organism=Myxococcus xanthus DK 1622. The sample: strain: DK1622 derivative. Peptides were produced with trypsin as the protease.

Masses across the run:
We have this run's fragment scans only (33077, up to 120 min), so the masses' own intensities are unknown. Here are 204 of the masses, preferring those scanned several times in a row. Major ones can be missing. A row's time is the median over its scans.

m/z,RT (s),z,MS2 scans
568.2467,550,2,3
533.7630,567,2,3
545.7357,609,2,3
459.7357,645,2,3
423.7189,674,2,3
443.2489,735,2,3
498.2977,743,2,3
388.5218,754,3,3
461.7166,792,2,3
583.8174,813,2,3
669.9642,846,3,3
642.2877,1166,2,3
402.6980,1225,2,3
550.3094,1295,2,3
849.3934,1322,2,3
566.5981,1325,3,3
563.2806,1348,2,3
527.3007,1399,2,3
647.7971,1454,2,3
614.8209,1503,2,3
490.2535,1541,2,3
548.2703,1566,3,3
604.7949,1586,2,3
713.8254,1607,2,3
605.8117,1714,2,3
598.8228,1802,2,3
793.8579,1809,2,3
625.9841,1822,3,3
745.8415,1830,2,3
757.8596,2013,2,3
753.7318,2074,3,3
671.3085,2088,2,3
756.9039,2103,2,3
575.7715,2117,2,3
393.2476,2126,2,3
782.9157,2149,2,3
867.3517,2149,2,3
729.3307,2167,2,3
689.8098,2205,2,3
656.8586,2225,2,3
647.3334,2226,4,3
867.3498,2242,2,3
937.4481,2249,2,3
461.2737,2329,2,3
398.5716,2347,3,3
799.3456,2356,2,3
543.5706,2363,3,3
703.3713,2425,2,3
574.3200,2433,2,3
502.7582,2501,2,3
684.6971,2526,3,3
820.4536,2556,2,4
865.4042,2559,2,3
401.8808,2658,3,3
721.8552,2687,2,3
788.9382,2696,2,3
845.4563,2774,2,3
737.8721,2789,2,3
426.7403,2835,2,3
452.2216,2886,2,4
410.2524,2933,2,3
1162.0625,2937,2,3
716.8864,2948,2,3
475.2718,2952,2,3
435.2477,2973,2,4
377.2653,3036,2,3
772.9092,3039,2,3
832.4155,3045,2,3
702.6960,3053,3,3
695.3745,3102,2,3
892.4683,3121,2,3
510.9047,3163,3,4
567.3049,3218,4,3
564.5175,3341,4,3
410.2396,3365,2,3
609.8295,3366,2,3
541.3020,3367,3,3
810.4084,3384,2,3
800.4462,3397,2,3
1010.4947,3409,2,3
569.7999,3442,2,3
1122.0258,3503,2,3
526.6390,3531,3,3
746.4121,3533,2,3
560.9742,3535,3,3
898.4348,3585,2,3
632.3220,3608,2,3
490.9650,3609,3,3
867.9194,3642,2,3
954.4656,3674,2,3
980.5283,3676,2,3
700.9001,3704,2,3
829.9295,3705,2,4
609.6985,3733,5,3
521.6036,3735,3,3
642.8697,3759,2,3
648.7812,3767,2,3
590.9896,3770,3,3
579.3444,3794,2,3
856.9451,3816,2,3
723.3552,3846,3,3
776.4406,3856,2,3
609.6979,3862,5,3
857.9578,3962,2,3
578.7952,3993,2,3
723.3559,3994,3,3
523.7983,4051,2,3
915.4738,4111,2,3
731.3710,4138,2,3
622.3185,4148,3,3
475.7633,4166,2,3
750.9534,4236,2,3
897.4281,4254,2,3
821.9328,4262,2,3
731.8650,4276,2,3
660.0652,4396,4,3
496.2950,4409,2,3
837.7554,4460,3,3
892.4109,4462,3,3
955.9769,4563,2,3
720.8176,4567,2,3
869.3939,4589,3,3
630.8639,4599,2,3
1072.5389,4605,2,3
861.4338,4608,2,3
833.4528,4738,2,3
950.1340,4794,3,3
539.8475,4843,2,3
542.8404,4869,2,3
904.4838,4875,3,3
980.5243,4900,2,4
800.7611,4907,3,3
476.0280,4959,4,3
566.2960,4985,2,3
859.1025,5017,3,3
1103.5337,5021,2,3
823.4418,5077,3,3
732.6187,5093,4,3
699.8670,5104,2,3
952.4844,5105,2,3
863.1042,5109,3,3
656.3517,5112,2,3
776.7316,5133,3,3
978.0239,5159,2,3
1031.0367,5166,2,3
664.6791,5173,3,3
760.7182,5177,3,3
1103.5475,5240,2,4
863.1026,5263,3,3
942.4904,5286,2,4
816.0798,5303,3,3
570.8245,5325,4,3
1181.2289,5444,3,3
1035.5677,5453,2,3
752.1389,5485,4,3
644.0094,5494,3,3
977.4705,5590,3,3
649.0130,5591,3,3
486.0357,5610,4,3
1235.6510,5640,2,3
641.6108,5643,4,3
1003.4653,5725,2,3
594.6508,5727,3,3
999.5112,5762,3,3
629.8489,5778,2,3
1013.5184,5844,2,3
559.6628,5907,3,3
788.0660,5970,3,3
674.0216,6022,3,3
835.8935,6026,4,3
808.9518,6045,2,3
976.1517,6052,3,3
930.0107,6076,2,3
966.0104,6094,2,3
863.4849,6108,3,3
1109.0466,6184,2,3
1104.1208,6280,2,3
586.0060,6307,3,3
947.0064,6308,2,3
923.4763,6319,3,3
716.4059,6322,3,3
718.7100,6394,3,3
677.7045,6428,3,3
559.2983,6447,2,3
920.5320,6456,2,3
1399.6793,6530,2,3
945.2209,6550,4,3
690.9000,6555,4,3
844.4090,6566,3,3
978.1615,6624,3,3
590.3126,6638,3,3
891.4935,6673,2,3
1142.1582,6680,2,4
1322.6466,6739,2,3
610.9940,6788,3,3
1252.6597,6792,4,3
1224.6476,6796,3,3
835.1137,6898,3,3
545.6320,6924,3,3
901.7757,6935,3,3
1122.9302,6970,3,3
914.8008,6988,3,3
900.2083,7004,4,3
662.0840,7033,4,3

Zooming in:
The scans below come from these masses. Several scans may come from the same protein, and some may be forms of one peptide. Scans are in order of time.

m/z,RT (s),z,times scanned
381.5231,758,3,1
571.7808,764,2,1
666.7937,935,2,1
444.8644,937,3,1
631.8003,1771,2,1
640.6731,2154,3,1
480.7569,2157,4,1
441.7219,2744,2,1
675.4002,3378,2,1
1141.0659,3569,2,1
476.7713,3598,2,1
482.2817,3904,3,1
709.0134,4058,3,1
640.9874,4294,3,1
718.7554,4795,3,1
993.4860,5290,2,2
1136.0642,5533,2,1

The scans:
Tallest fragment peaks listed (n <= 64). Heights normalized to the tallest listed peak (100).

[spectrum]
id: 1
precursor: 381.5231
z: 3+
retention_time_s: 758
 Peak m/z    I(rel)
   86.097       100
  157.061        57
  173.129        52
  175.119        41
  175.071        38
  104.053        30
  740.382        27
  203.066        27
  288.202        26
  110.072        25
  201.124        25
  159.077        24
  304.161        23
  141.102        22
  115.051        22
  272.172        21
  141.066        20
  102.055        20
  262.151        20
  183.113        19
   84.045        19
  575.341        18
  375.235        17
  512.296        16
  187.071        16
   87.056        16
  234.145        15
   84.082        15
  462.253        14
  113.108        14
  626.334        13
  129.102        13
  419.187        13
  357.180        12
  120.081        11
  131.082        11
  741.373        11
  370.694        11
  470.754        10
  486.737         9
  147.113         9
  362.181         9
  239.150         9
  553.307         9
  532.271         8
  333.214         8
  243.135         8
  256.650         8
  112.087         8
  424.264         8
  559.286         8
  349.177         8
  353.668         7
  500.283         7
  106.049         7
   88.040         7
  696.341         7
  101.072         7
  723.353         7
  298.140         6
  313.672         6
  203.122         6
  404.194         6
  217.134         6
What each peak is: 175.119: y(1), 262.151: y(2), 375.235: y(3), 512.296: y(4), 256.650: y(4)^2, 626.334: y(5), 313.672: y(5)^2, 740.382: y(6), 370.694: y(6)^2, 470.754: y(8)^2, 203.066: b(2), 723.353: y(6)-17, 362.181: y(6)-17^2, 175.071: a(2), 86.097: imm(L/I), 87.056: imm(N), 88.040: imm(D), 110.072: imm(H), 112.087: imm(R-17)
Plausible peptides:
  SDSLNNHLSR (confidence 0.99)
Source protein: Glucose-1-phosphate adenylyltransferase (glgC, Q1DC47)

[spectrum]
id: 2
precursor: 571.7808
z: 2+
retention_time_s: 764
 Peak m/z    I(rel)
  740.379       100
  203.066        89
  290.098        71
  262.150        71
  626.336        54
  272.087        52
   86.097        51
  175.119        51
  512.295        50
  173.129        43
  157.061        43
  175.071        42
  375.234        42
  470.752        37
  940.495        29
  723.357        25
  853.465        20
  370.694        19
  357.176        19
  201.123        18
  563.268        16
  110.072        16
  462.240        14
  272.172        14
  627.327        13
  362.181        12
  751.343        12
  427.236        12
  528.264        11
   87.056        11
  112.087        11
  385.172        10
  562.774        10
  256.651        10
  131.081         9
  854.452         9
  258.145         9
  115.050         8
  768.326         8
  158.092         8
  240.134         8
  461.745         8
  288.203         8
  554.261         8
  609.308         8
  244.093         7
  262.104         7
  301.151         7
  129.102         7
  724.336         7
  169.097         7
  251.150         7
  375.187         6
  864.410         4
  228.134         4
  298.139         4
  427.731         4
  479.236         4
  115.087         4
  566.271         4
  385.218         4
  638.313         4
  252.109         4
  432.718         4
Same neutral mass as scan 1, in a different charge state and at about the same time. Shared peaks include scan 1's y(1), y(2), y(3), y(4), y(5), y(6), y(6)^2 and y(8)^2.
What each peak is: 175.119: y(1), 262.150: y(2), 375.234: y(3), 512.295: y(4), 626.336: y(5), 740.379: y(6), 370.694: y(6)^2, 853.465: y(7), 427.236: y(7)^2, 940.495: y(8), 470.752: y(8)^2, 528.264: y(9)^2, 203.066: b(2), 290.098: b(3), 768.326: b(7), 158.092: y(1)-17, 609.308: y(5)-17, 723.357: y(6)-17, 362.181: y(6)-17^2, 461.745: y(8)-18^2, 462.240: y(8)-17^2, 272.087: b(3)-18, 385.172: b(4)-18, 175.071: a(2), 262.104: a(3), 562.774: parent-18^2, 563.268: parent-17^2, 173.129: internal SL-28, 201.123: internal SL, 228.134: internal LN, 251.150: internal HL, 252.109: internal NH, 479.236: internal LNNH, 86.097: imm(L/I), 87.056: imm(N), 110.072: imm(H), 112.087: imm(R-17)
Plausible peptides:
  SDSLNNHLSR (confidence 0.99)
Source protein: Glucose-1-phosphate adenylyltransferase (glgC, Q1DC47)

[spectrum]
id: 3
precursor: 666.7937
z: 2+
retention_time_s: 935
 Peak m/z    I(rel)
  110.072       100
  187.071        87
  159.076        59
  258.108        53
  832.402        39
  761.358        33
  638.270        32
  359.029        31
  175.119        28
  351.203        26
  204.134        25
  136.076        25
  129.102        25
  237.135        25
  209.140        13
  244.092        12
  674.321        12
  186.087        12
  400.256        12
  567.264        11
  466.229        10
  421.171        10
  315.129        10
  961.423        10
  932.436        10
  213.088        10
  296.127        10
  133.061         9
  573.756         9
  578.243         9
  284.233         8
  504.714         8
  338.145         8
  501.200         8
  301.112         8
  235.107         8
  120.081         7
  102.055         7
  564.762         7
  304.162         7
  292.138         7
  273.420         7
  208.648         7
What each peak is: 204.134: y(2), 351.203: y(3), 466.229: y(4), 674.321: y(6), 761.358: y(7), 832.402: y(8), 187.071: b(2), 258.108: b(3), 129.102: y(1)-18, 564.762: y(11)-18^2, 159.076: a(2), 186.087: internal AN, 244.092: internal NE, 315.129: internal ANE, 102.055: imm(E), 110.072: imm(H), 120.081: imm(F)
Plausible peptides:
  DAANEASAHDFGK (confidence 0.99)
Source protein: Glucose-1-phosphate adenylyltransferase (glgC, Q1DC47)

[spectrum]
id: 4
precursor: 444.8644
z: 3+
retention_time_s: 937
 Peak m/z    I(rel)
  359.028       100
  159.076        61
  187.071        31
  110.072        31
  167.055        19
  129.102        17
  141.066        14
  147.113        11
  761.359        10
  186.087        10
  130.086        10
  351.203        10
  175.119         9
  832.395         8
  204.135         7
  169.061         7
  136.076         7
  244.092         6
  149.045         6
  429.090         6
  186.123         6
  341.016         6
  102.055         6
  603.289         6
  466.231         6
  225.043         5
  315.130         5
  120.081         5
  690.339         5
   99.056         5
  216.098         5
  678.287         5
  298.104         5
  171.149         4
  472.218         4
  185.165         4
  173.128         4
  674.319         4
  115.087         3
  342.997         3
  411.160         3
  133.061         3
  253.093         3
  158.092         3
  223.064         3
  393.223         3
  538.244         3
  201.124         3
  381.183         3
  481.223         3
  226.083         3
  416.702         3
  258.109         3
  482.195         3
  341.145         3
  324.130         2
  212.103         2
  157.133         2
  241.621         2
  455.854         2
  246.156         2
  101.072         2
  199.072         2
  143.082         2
Same neutral mass as scan 3, at another charge and at about the same time. Recurring here: scan 3's b(2), b(3), y(2), y(3), y(4), y(7) and y(8).
What each peak is: 147.113: y(1), 204.135: y(2), 351.203: y(3), 466.231: y(4), 603.289: y(5), 761.359: y(7), 381.183: y(7)^2, 832.395: y(8), 416.702: y(8)^2, 481.223: y(9)^2, 538.244: y(10)^2, 187.071: b(2), 258.109: b(3), 129.102: y(1)-18, 130.086: y(1)-17, 186.123: y(2)-18, 472.218: y(9)-18^2, 169.061: b(2)-18, 159.076: a(2), 115.087: internal AA-28, 143.082: internal AA, 158.092: internal AN-28, 186.087: internal AN, 216.098: internal NE-28, 226.083: internal NE-18, 244.092: internal NE, 253.093: internal HD, 315.130: internal ANE, 324.130: internal AHD, 411.160: internal SAHD, 102.055: imm(E), 110.072: imm(H), 120.081: imm(F)
Plausible peptides:
  DAANEASAHDFGK (confidence 0.99)
Source protein: Glucose-1-phosphate adenylyltransferase (glgC, Q1DC47)

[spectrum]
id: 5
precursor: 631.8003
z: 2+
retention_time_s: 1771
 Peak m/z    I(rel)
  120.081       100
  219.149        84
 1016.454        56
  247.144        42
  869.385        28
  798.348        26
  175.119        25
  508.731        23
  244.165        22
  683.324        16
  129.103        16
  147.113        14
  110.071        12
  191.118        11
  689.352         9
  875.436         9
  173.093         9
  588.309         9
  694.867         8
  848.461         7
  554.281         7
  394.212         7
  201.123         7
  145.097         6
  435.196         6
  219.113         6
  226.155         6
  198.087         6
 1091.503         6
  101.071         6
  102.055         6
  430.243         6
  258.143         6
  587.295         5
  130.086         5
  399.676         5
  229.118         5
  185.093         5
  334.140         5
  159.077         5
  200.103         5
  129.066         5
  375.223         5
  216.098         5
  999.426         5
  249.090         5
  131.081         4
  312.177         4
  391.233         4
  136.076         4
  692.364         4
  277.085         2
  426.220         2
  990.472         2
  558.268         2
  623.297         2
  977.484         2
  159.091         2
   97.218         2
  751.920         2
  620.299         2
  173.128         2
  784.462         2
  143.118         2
What each peak is: 175.119: y(1), 312.177: y(2), 426.220: y(3), 554.281: y(4), 683.324: y(5), 798.348: y(6), 399.676: y(6)^2, 869.385: y(7), 435.196: y(7)^2, 1016.454: y(8), 508.731: y(8)^2, 558.268: y(9)^2, 247.144: b(2), 394.212: b(3), 999.426: y(8)-17, 219.149: a(2), 191.118: internal FA-28, 219.113: internal FA, 334.140: internal FAD, 101.071: imm(Q), 102.055: imm(E), 110.071: imm(H), 120.081: imm(F)
Plausible peptides:
  FVFADEQNHR (confidence 0.99)
Source protein: Glucose-1-phosphate adenylyltransferase (glgC, Q1DC47)

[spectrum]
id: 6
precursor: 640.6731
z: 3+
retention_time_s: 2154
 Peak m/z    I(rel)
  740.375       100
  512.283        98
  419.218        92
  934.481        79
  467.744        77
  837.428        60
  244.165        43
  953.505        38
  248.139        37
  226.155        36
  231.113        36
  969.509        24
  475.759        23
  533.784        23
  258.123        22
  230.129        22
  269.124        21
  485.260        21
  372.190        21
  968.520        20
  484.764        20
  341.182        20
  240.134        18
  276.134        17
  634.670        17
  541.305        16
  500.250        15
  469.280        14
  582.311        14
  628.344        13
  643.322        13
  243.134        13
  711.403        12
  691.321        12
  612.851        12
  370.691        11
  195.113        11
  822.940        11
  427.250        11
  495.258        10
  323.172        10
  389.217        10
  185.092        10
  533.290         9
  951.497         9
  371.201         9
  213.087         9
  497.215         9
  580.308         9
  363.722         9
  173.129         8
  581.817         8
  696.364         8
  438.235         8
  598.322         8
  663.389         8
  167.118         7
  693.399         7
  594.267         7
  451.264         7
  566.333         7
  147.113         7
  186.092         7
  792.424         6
What each peak is: 147.113: y(1), 244.165: y(2), 512.283: y(5), 643.322: y(6), 740.375: y(7), 370.691: y(7)^2, 837.428: y(8), 419.218: y(8)^2, 934.481: y(9), 467.744: y(9)^2, 822.940: y(15)^2, 276.134: b(2), 389.217: b(3), 226.155: y(2)-18, 341.182: y(3)-17, 495.258: y(5)-17, 258.123: b(2)-18, 372.190: b(3)-17, 500.250: b(4)-18, 628.344: b(5)-18, 427.250: b(7)-18^2, 968.520: b(8)-18, 969.509: b(8)-17, 484.764: b(8)-18^2, 485.260: b(8)-17^2, 533.290: b(9)-18^2, 533.784: b(9)-17^2, 581.817: b(10)-18^2, 582.311: b(10)-17^2, 248.139: a(2), 634.670: parent-18^3, 167.118: internal PP-28, 185.092: internal DP-28, 195.113: internal PP, 213.087: internal DP, 243.134: internal LE, 269.124: internal PGN, 438.235: internal PKDP, 469.280: internal KPKD, 497.215: internal PMPGN, 594.267: internal PPMPGN
Plausible peptides:
  QFLEKPKDPPPMPGNPK (confidence 0.99)
Source protein: Glucose-1-phosphate adenylyltransferase (glgC, Q1DC47)

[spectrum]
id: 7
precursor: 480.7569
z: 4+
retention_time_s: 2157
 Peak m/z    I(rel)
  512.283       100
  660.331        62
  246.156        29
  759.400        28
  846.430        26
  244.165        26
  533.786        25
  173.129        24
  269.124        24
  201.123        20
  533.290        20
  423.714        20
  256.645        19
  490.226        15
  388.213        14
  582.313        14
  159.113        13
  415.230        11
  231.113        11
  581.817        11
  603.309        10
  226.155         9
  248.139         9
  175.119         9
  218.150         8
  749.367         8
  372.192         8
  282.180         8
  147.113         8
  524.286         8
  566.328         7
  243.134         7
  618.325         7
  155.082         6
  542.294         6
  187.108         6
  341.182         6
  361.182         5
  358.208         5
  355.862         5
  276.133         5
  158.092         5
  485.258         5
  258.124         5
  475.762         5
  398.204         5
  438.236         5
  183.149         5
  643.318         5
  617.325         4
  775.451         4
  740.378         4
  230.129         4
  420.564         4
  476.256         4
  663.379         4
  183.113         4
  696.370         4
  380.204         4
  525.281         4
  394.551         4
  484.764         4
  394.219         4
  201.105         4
Same neutral mass as scan 6, at another charge and at about the same time. Recurring here: that scan's b(2), y(1), y(2), y(5), y(6) and y(7).
What each peak is: 147.113: y(1), 244.165: y(2), 358.208: y(3), 415.230: y(4), 512.283: y(5), 256.645: y(5)^2, 643.318: y(6), 740.378: y(7), 276.133: b(2), 542.294: b(9)^2, 394.219: b(10)^3, 226.155: y(2)-18, 341.182: y(3)-17, 398.204: y(4)-17, 258.124: b(2)-18, 372.192: b(3)-17, 484.764: b(8)-18^2, 485.258: b(8)-17^2, 533.290: b(9)-18^2, 533.786: b(9)-17^2, 581.817: b(10)-18^2, 582.313: b(10)-17^2, 248.139: a(2), 476.256: parent-18^4, 155.082: internal PG, 243.134: internal LE, 269.124: internal PGN, 438.236: internal PKDP, 394.551: b(10)^3+i
Plausible peptides:
  QFLEKPKDPPPMPGNPK (confidence 0.99)
Source protein: Glucose-1-phosphate adenylyltransferase (glgC, Q1DC47)
Probably mixed in: LSVGIEDAR, charge 2, m/z 480.26; its peaks: 175.119: y(1), 201.123: b(2), 246.156: y(2), 361.182: y(3), 490.226: y(4), 603.309: y(5), 660.331: y(6), 759.400: y(7), 846.430: y(8)

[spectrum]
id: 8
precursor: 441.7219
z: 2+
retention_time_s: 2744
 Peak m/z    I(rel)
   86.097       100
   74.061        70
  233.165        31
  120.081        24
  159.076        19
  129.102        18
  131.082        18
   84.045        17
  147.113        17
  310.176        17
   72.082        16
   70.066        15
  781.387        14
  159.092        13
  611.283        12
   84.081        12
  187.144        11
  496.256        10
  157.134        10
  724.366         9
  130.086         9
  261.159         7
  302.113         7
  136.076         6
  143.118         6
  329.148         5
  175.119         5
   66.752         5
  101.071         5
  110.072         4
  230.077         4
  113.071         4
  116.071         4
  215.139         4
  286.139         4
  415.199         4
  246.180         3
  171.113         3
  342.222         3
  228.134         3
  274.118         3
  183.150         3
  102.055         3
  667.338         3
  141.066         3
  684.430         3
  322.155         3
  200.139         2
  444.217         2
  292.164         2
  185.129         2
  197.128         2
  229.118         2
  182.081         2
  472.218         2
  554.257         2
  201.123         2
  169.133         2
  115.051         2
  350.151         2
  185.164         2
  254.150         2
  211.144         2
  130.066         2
What each peak is: 147.113: y(1), 310.176: y(2), 496.256: y(3), 611.283: y(4), 724.366: y(5), 781.387: y(6), 159.076: b(2), 129.102: y(1)-18, 130.086: y(1)-17, 292.164: y(2)-18, 141.066: b(2)-18, 254.150: b(3)-18, 74.061: a(1), 131.082: a(2), 143.118: internal GL-28, 171.113: internal GL, 201.123: internal LD-28, 229.118: internal LD, 274.118: internal DW-28, 286.139: internal GLD, 302.113: internal DW, 322.155: internal WY-28, 350.151: internal WY, 415.199: internal LDW, 472.218: internal GLDW, 84.081: imm(K-17), 86.097: imm(L/I), 136.076: imm(Y), 159.092: imm(W)
Plausible peptides:
  TGLDWYK (confidence 0.99)
Source protein: Glucose-1-phosphate adenylyltransferase (glgC, Q1DC47)

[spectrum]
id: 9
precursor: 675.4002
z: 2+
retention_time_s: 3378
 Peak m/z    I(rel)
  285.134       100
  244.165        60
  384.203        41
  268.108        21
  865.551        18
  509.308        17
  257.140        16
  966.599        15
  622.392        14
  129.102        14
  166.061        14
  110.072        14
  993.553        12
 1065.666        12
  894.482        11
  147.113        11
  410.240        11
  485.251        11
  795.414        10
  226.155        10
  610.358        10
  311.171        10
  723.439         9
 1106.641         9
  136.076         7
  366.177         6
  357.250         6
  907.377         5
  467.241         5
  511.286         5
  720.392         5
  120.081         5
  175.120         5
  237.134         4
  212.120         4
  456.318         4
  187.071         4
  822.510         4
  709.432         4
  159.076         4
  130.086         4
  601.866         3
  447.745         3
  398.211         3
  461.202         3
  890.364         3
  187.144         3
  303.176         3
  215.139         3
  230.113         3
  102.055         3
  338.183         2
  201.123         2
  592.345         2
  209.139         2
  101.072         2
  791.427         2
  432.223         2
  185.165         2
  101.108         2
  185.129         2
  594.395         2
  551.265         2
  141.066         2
What each peak is: 147.113: y(1), 244.165: y(2), 357.250: y(3), 456.318: y(4), 865.551: y(9), 966.599: y(10), 1065.666: y(11), 601.866: y(12)^2, 285.134: b(2), 384.203: b(3), 485.251: b(4), 795.414: b(8), 398.211: b(8)^2, 894.482: b(9), 447.745: b(9)^2, 993.553: b(10), 1106.641: b(11), 129.102: y(1)-18, 130.086: y(1)-17, 226.155: y(2)-18, 467.241: b(4)-18, 257.140: a(2), 201.123: internal VT, 209.139: internal HV-28, 237.134: internal HV, 311.171: internal PGGV, 338.183: internal HVT, 410.240: internal PGGVV, 509.308: internal PGGVVV, 101.108: imm(K), 110.072: imm(H), 120.081: imm(F)
Plausible peptides:
  FHVTPGGVVVIPK (confidence 0.99)
Source protein: Glucose-1-phosphate adenylyltransferase (glgC, Q1DC47)

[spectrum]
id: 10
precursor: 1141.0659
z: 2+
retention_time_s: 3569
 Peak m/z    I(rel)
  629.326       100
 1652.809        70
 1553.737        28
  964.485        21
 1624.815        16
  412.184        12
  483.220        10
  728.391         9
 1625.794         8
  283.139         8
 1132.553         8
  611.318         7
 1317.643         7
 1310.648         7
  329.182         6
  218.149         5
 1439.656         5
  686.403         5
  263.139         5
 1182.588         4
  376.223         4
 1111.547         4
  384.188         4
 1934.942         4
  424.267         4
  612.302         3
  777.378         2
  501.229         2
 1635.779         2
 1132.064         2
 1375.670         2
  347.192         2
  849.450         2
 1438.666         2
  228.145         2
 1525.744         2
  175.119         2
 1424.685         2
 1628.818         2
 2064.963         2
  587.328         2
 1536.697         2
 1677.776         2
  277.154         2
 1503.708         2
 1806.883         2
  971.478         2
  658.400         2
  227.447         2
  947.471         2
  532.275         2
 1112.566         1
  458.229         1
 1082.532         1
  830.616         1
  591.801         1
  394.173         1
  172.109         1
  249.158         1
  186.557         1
What each peak is: 218.149: y(2), 347.192: y(3), 532.275: y(5), 629.326: y(6), 728.391: y(7), 971.478: y(9), 1317.643: y(12), 228.145: b(2), 424.267: b(4), 587.328: b(5), 686.403: b(6), 849.450: b(7), 964.485: b(8), 1111.547: b(9), 1182.588: b(10), 591.801: b(10)^2, 1310.648: b(11), 1424.685: b(12), 1553.737: b(13), 777.378: b(13)^2, 1652.809: b(14), 1806.883: b(16), 1934.942: b(17), 329.182: y(3)-18, 458.229: y(4)-17, 611.318: y(6)-18, 612.302: y(6)-17, 1677.776: y(15)-17, 947.471: b(8)-17, 1536.697: b(13)-17, 1635.779: b(14)-17, 658.400: a(6), 1525.744: a(13), 1624.815: a(14), 1132.064: parent-18^2, 1132.553: parent-17^2, 263.139: internal VY, 283.139: internal PGQ, 412.184: internal PGQE, 483.220: internal PGQEA
Plausible peptides:
  RAPVYVYDFAQNEVPGQEAK (confidence 0.99)
Source protein: Glucose-1-phosphate adenylyltransferase (glgC, Q1DC47)

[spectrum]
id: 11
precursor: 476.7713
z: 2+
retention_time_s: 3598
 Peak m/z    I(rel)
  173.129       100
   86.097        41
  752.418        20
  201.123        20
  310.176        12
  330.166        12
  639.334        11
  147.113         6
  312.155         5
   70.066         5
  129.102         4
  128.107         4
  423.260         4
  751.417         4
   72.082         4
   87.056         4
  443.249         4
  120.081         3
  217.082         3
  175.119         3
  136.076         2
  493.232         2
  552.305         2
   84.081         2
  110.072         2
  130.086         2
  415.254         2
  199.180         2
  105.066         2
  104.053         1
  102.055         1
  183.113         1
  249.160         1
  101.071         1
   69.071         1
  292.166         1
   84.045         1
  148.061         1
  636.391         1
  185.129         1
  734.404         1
What each peak is: 147.113: y(1), 310.176: y(2), 423.260: y(3), 552.305: y(4), 639.334: y(5), 752.418: y(6), 201.123: b(2), 129.102: y(1)-18, 130.086: y(1)-17, 292.166: y(2)-18, 734.404: y(6)-18, 183.113: b(2)-18, 173.129: a(2), 217.082: internal SE, 312.155: internal ISE-18, 330.166: internal ISE, 443.249: internal IISE, 493.232: internal SELY, 84.045: imm(E-18), 84.081: imm(K-17), 86.097: imm(L/I), 102.055: imm(E), 136.076: imm(Y)
Plausible peptides:
  SIISELYK (confidence 0.99)
Source protein: Glucose-1-phosphate adenylyltransferase (glgC, Q1DC47)

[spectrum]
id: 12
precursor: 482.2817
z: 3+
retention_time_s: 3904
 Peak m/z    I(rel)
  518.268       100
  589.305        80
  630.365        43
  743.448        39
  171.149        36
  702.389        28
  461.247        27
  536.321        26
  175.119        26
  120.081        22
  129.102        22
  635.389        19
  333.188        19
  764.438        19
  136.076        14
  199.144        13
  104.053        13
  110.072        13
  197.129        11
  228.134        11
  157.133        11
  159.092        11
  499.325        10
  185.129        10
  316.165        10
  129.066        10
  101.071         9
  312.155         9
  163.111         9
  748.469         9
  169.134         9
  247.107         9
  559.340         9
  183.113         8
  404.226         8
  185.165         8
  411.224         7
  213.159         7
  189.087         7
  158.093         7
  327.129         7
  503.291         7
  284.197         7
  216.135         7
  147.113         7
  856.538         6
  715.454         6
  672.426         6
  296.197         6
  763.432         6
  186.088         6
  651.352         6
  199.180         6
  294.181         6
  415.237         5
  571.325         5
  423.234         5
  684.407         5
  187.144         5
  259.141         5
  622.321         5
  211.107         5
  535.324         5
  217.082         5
What each peak is: 175.119: y(1), 333.188: y(3), 404.226: y(4), 461.247: y(5), 518.268: y(6), 589.305: y(7), 702.389: y(8), 216.135: b(2), 499.325: b(5), 630.365: b(6), 743.448: b(7), 856.538: b(8), 158.093: y(1)-17, 259.141: y(2)-17, 316.165: y(3)-17, 715.454: a(7), 101.071: internal AG-28, 129.066: internal AG, 157.133: internal LA-28, 185.129: internal LA, 185.165: internal VL-28, 186.088: internal AGG, 213.159: internal VL, 284.197: internal VLA, 415.237: internal VLAM, 104.053: imm(M)
Plausible peptides:
  SKVLAMILAGGAGTR (confidence 0.98)
Source protein: Glucose-1-phosphate adenylyltransferase (glgC, Q1DC47)

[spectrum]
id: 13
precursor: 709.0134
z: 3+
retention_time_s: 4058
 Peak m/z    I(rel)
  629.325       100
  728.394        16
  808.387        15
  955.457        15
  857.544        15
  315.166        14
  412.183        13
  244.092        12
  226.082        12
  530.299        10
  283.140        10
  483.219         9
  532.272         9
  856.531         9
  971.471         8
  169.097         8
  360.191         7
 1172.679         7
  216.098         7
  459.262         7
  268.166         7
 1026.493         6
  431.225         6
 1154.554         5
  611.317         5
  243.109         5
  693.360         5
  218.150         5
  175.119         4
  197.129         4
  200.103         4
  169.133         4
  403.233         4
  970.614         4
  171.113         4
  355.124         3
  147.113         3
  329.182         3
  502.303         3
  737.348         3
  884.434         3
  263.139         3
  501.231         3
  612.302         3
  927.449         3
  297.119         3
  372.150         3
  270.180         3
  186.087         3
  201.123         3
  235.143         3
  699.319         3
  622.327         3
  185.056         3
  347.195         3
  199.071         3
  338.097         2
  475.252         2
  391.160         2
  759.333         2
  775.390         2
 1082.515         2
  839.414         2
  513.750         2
Compared with scan 10, the neutral mass is about 156.10 Da lighter. The peaks in common include that scan's y(2), y(3), y(5), y(6), y(7) and y(9). Shifted by that mass: scan 10's b(4) to 268.166 (b(3) here), b(5) to 431.225 (b(4) here), b(6) to 530.299 (b(5) here), b(7) to 693.360 (b(6) here), b(8) to 808.387 (b(7) here).
What each peak is: 147.113: y(1), 218.150: y(2), 347.195: y(3), 475.252: y(4), 532.272: y(5), 629.325: y(6), 315.166: y(6)^2, 728.394: y(7), 971.471: y(9), 169.097: b(2), 268.166: b(3), 431.225: b(4), 530.299: b(5), 693.360: b(6), 808.387: b(7), 955.457: b(8), 1026.493: b(9), 1154.554: b(10), 201.123: y(2)-17, 329.182: y(3)-18, 611.317: y(6)-18, 612.302: y(6)-17, 1082.515: y(10)-17, 403.233: a(4), 502.303: a(5), 169.133: internal PV-28, 186.087: internal GQ, 197.129: internal PV, 200.103: internal AQ, 216.098: internal NE-28, 226.082: internal NE-18, 235.143: internal VY-28, 243.109: internal QN, 244.092: internal NE, 263.139: internal VY, 283.140: internal PGQ, 360.191: internal PVY, 372.150: internal QNE, 412.183: internal PGQE, 459.262: internal PVYV, 483.219: internal PGQEA, 622.327: internal PVYVY, 737.348: internal PVYVYD
Plausible peptides:
  APVYVYDFAQNEVPGQEAK (confidence 0.99)
Source protein: Glucose-1-phosphate adenylyltransferase (glgC, Q1DC47)

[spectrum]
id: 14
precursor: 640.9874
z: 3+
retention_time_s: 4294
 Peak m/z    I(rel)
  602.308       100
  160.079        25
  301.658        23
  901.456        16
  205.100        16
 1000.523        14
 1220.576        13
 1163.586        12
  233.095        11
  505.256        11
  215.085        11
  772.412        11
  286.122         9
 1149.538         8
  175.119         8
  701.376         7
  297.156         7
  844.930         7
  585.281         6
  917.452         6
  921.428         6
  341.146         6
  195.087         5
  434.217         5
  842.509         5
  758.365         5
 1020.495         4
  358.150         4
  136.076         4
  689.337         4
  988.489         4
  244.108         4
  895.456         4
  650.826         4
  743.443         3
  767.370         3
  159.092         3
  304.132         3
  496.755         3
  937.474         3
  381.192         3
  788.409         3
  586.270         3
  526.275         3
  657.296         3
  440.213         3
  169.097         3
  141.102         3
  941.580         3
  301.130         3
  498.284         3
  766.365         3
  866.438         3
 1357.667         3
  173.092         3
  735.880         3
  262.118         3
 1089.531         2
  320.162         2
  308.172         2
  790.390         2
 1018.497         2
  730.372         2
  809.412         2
What each peak is: 175.119: y(1), 434.217: y(3), 505.256: y(4), 602.308: y(5), 301.658: y(5)^2, 701.376: y(6), 772.412: y(7), 901.456: y(8), 1000.523: y(9), 1163.586: y(10), 650.826: y(11)^2, 1357.667: y(12), 735.880: y(13)^2, 809.412: y(14)^2, 844.930: y(15)^2, 895.456: y(16)^2, 233.095: b(2), 304.132: b(3), 758.365: b(7), 921.428: b(8), 1020.495: b(9), 1149.538: b(10), 1220.576: b(11), 585.281: y(5)-17, 215.085: b(2)-18, 286.122: b(3)-18, 205.100: a(2), 730.372: a(7), 141.102: internal PA-28, 169.097: internal PA, 173.092: internal TA, 195.087: internal GH, 297.156: internal PAQ, 301.130: internal HY, 308.172: internal LGH, 320.162: internal TAF, 358.150: internal GHY, 136.076: imm(Y)
Plausible peptides:
  MTAFLGHYVEAVPAQMR (confidence 0.99)
Source protein: Glucose-1-phosphate adenylyltransferase (glgC, Q1DC47)

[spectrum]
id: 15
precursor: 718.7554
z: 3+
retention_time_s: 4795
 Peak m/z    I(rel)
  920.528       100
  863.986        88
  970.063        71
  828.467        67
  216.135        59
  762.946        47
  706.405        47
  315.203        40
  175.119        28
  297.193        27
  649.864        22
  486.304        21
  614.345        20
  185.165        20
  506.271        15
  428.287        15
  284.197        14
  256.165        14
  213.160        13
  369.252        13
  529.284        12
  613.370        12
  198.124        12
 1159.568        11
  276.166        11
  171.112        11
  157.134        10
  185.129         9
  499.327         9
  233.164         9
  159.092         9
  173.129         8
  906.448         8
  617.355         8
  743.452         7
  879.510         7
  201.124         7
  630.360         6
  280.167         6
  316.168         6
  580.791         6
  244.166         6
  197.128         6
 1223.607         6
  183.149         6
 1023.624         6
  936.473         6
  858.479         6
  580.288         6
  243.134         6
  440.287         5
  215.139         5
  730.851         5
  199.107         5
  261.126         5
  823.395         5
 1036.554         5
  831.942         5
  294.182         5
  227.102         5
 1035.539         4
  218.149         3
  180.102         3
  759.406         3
Relative to scan 12, the neutral mass is about 709.42 Da heavier. Recurring here: scan 12's b(2), b(5), b(6), b(7) and y(1).
What each peak is: 175.119: y(1), 276.166: y(2), 486.304: y(4), 614.345: y(12)^2, 649.864: y(13)^2, 706.405: y(14)^2, 762.946: y(15)^2, 828.467: y(16)^2, 863.986: y(17)^2, 920.528: y(18)^2, 970.063: y(19)^2, 216.135: b(2), 315.203: b(3), 428.287: b(4), 499.327: b(5), 630.360: b(6), 743.452: b(7), 198.124: b(2)-18, 199.107: b(2)-17, 297.193: b(3)-18, 157.134: internal LA-28, 185.129: internal LA, 185.165: internal VL-28, 197.128: internal LT-18, 213.160: internal VL, 215.139: internal LT, 227.102: internal EP, 243.134: internal LE, 284.197: internal VLA, 316.168: internal LAM
Plausible peptides:
  SKVLAMILAGGAGTRLEPLTR (confidence 0.99)
Source protein: Glucose-1-phosphate adenylyltransferase (glgC, Q1DC47)

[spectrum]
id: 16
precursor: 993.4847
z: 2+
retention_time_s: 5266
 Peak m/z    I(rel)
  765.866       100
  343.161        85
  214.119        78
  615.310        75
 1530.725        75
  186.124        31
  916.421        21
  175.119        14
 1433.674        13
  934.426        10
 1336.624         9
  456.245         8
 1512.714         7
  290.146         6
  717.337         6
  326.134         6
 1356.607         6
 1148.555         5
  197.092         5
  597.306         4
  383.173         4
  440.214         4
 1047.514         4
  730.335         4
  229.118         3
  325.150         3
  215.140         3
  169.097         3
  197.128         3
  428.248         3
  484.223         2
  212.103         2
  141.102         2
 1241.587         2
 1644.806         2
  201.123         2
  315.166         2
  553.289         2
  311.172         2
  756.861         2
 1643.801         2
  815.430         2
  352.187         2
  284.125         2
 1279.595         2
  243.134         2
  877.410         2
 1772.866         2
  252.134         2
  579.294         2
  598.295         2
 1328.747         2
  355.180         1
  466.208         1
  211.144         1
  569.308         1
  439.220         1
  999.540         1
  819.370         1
What each peak is: 175.119: y(1), 290.146: y(2), 615.310: y(5), 730.335: y(6), 877.410: y(7), 934.426: y(8), 1047.514: y(9), 1148.555: y(10), 1279.595: y(11), 1336.624: y(12), 1433.674: y(13), 717.337: y(13)^2, 1530.725: y(14), 765.866: y(14)^2, 1643.801: y(15), 1772.866: y(16), 214.119: b(2), 343.161: b(3), 456.245: b(4), 916.421: y(8)-18, 1512.714: y(14)-18, 756.861: y(14)-18^2, 197.092: b(2)-17, 325.150: b(3)-18, 326.134: b(3)-17, 439.220: b(4)-17, 186.124: a(2), 315.166: a(3), 428.248: a(4), 197.128: internal PV, 201.123: internal VE-28, 211.144: internal IP, 215.140: internal TI, 229.118: internal VE, 243.134: internal EI, 252.134: internal PPG, 383.173: internal PPGM, 484.223: internal PPGMT, 597.306: internal PPGMTI, 1644.806: y(15)+i
Plausible peptides:
  NVEIPPGMTIGFDPVEDR (confidence 0.99)
Source protein: Glucose-1-phosphate adenylyltransferase (glgC, Q1DC47)

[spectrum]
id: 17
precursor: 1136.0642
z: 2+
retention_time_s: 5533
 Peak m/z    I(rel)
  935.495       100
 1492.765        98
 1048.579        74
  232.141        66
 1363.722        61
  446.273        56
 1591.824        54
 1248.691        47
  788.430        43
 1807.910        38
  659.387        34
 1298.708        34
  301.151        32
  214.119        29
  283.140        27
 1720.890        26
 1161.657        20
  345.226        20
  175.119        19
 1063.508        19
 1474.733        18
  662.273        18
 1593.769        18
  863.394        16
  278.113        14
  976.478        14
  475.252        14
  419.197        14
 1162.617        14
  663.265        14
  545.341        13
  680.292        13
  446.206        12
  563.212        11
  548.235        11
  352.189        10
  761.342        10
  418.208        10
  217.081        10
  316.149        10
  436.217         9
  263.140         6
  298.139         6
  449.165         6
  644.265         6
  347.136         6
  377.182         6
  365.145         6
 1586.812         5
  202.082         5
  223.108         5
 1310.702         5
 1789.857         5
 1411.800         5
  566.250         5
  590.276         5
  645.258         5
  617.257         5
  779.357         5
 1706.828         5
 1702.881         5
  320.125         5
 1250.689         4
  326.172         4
What each peak is: 175.119: y(1), 232.141: y(2), 345.226: y(3), 446.273: y(4), 545.341: y(5), 659.387: y(6), 788.430: y(7), 935.495: y(8), 1048.579: y(9), 1161.657: y(10), 1248.691: y(11), 1363.722: y(12), 1492.765: y(13), 1591.824: y(14), 1720.890: y(15), 1807.910: y(16), 214.119: b(2), 301.151: b(3), 680.292: b(6), 779.357: b(7), 1702.881: y(15)-18, 283.140: b(3)-18, 446.206: b(4)-18, 662.273: b(6)-18, 663.265: b(6)-17, 761.342: b(7)-18, 202.082: internal NS, 217.081: internal SE, 298.139: internal SEV-18, 316.149: internal SEV, 347.136: internal NSY-18, 365.145: internal NSY
Plausible peptides:
  VNSYSEVEDSLLFENVTIGR (confidence 0.99)
Source protein: Glucose-1-phosphate adenylyltransferase (glgC, Q1DC47)

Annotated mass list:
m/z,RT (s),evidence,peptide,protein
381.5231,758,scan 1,SDSLNNHLSR,glgC
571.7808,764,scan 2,SDSLNNHLSR,glgC
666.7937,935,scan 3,DAANEASAHDFGK,glgC
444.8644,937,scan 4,DAANEASAHDFGK,glgC
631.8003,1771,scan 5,FVFADEQNHR,glgC
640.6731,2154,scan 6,QFLEKPKDPPPMPGNPK,glgC
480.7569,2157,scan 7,QFLEKPKDPPPMPGNPK,glgC
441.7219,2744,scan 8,TGLDWYK,glgC
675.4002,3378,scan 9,FHVTPGGVVVIPK,glgC
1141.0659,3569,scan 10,RAPVYVYDFAQNEVPGQEAK,glgC
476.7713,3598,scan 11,SIISELYK,glgC
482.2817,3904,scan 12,SKVLAMILAGGAGTR,glgC
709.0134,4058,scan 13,APVYVYDFAQNEVPGQEAK,glgC
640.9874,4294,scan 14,MTAFLGHYVEAVPAQMR,glgC
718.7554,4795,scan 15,SKVLAMILAGGAGTRLEPLTR,glgC
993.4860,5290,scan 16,NVEIPPGMTIGFDPVEDR,glgC
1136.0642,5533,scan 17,VNSYSEVEDSLLFENVTIGR,glgC

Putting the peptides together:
- Scans 1, 2, 3, 4, 5, 6, 7, 8, 9, 10, 11, 12, 13, 14, 15, 16 and 17: 14 peptides of Glucose-1-phosphate adenylyltransferase (glgC, Q1DC47). These scans cover residues 2-22, 61-70, 74-97, 173-189, 212-252, 301-310, 341-360, 372-389 and 392-404 of its 409 residues.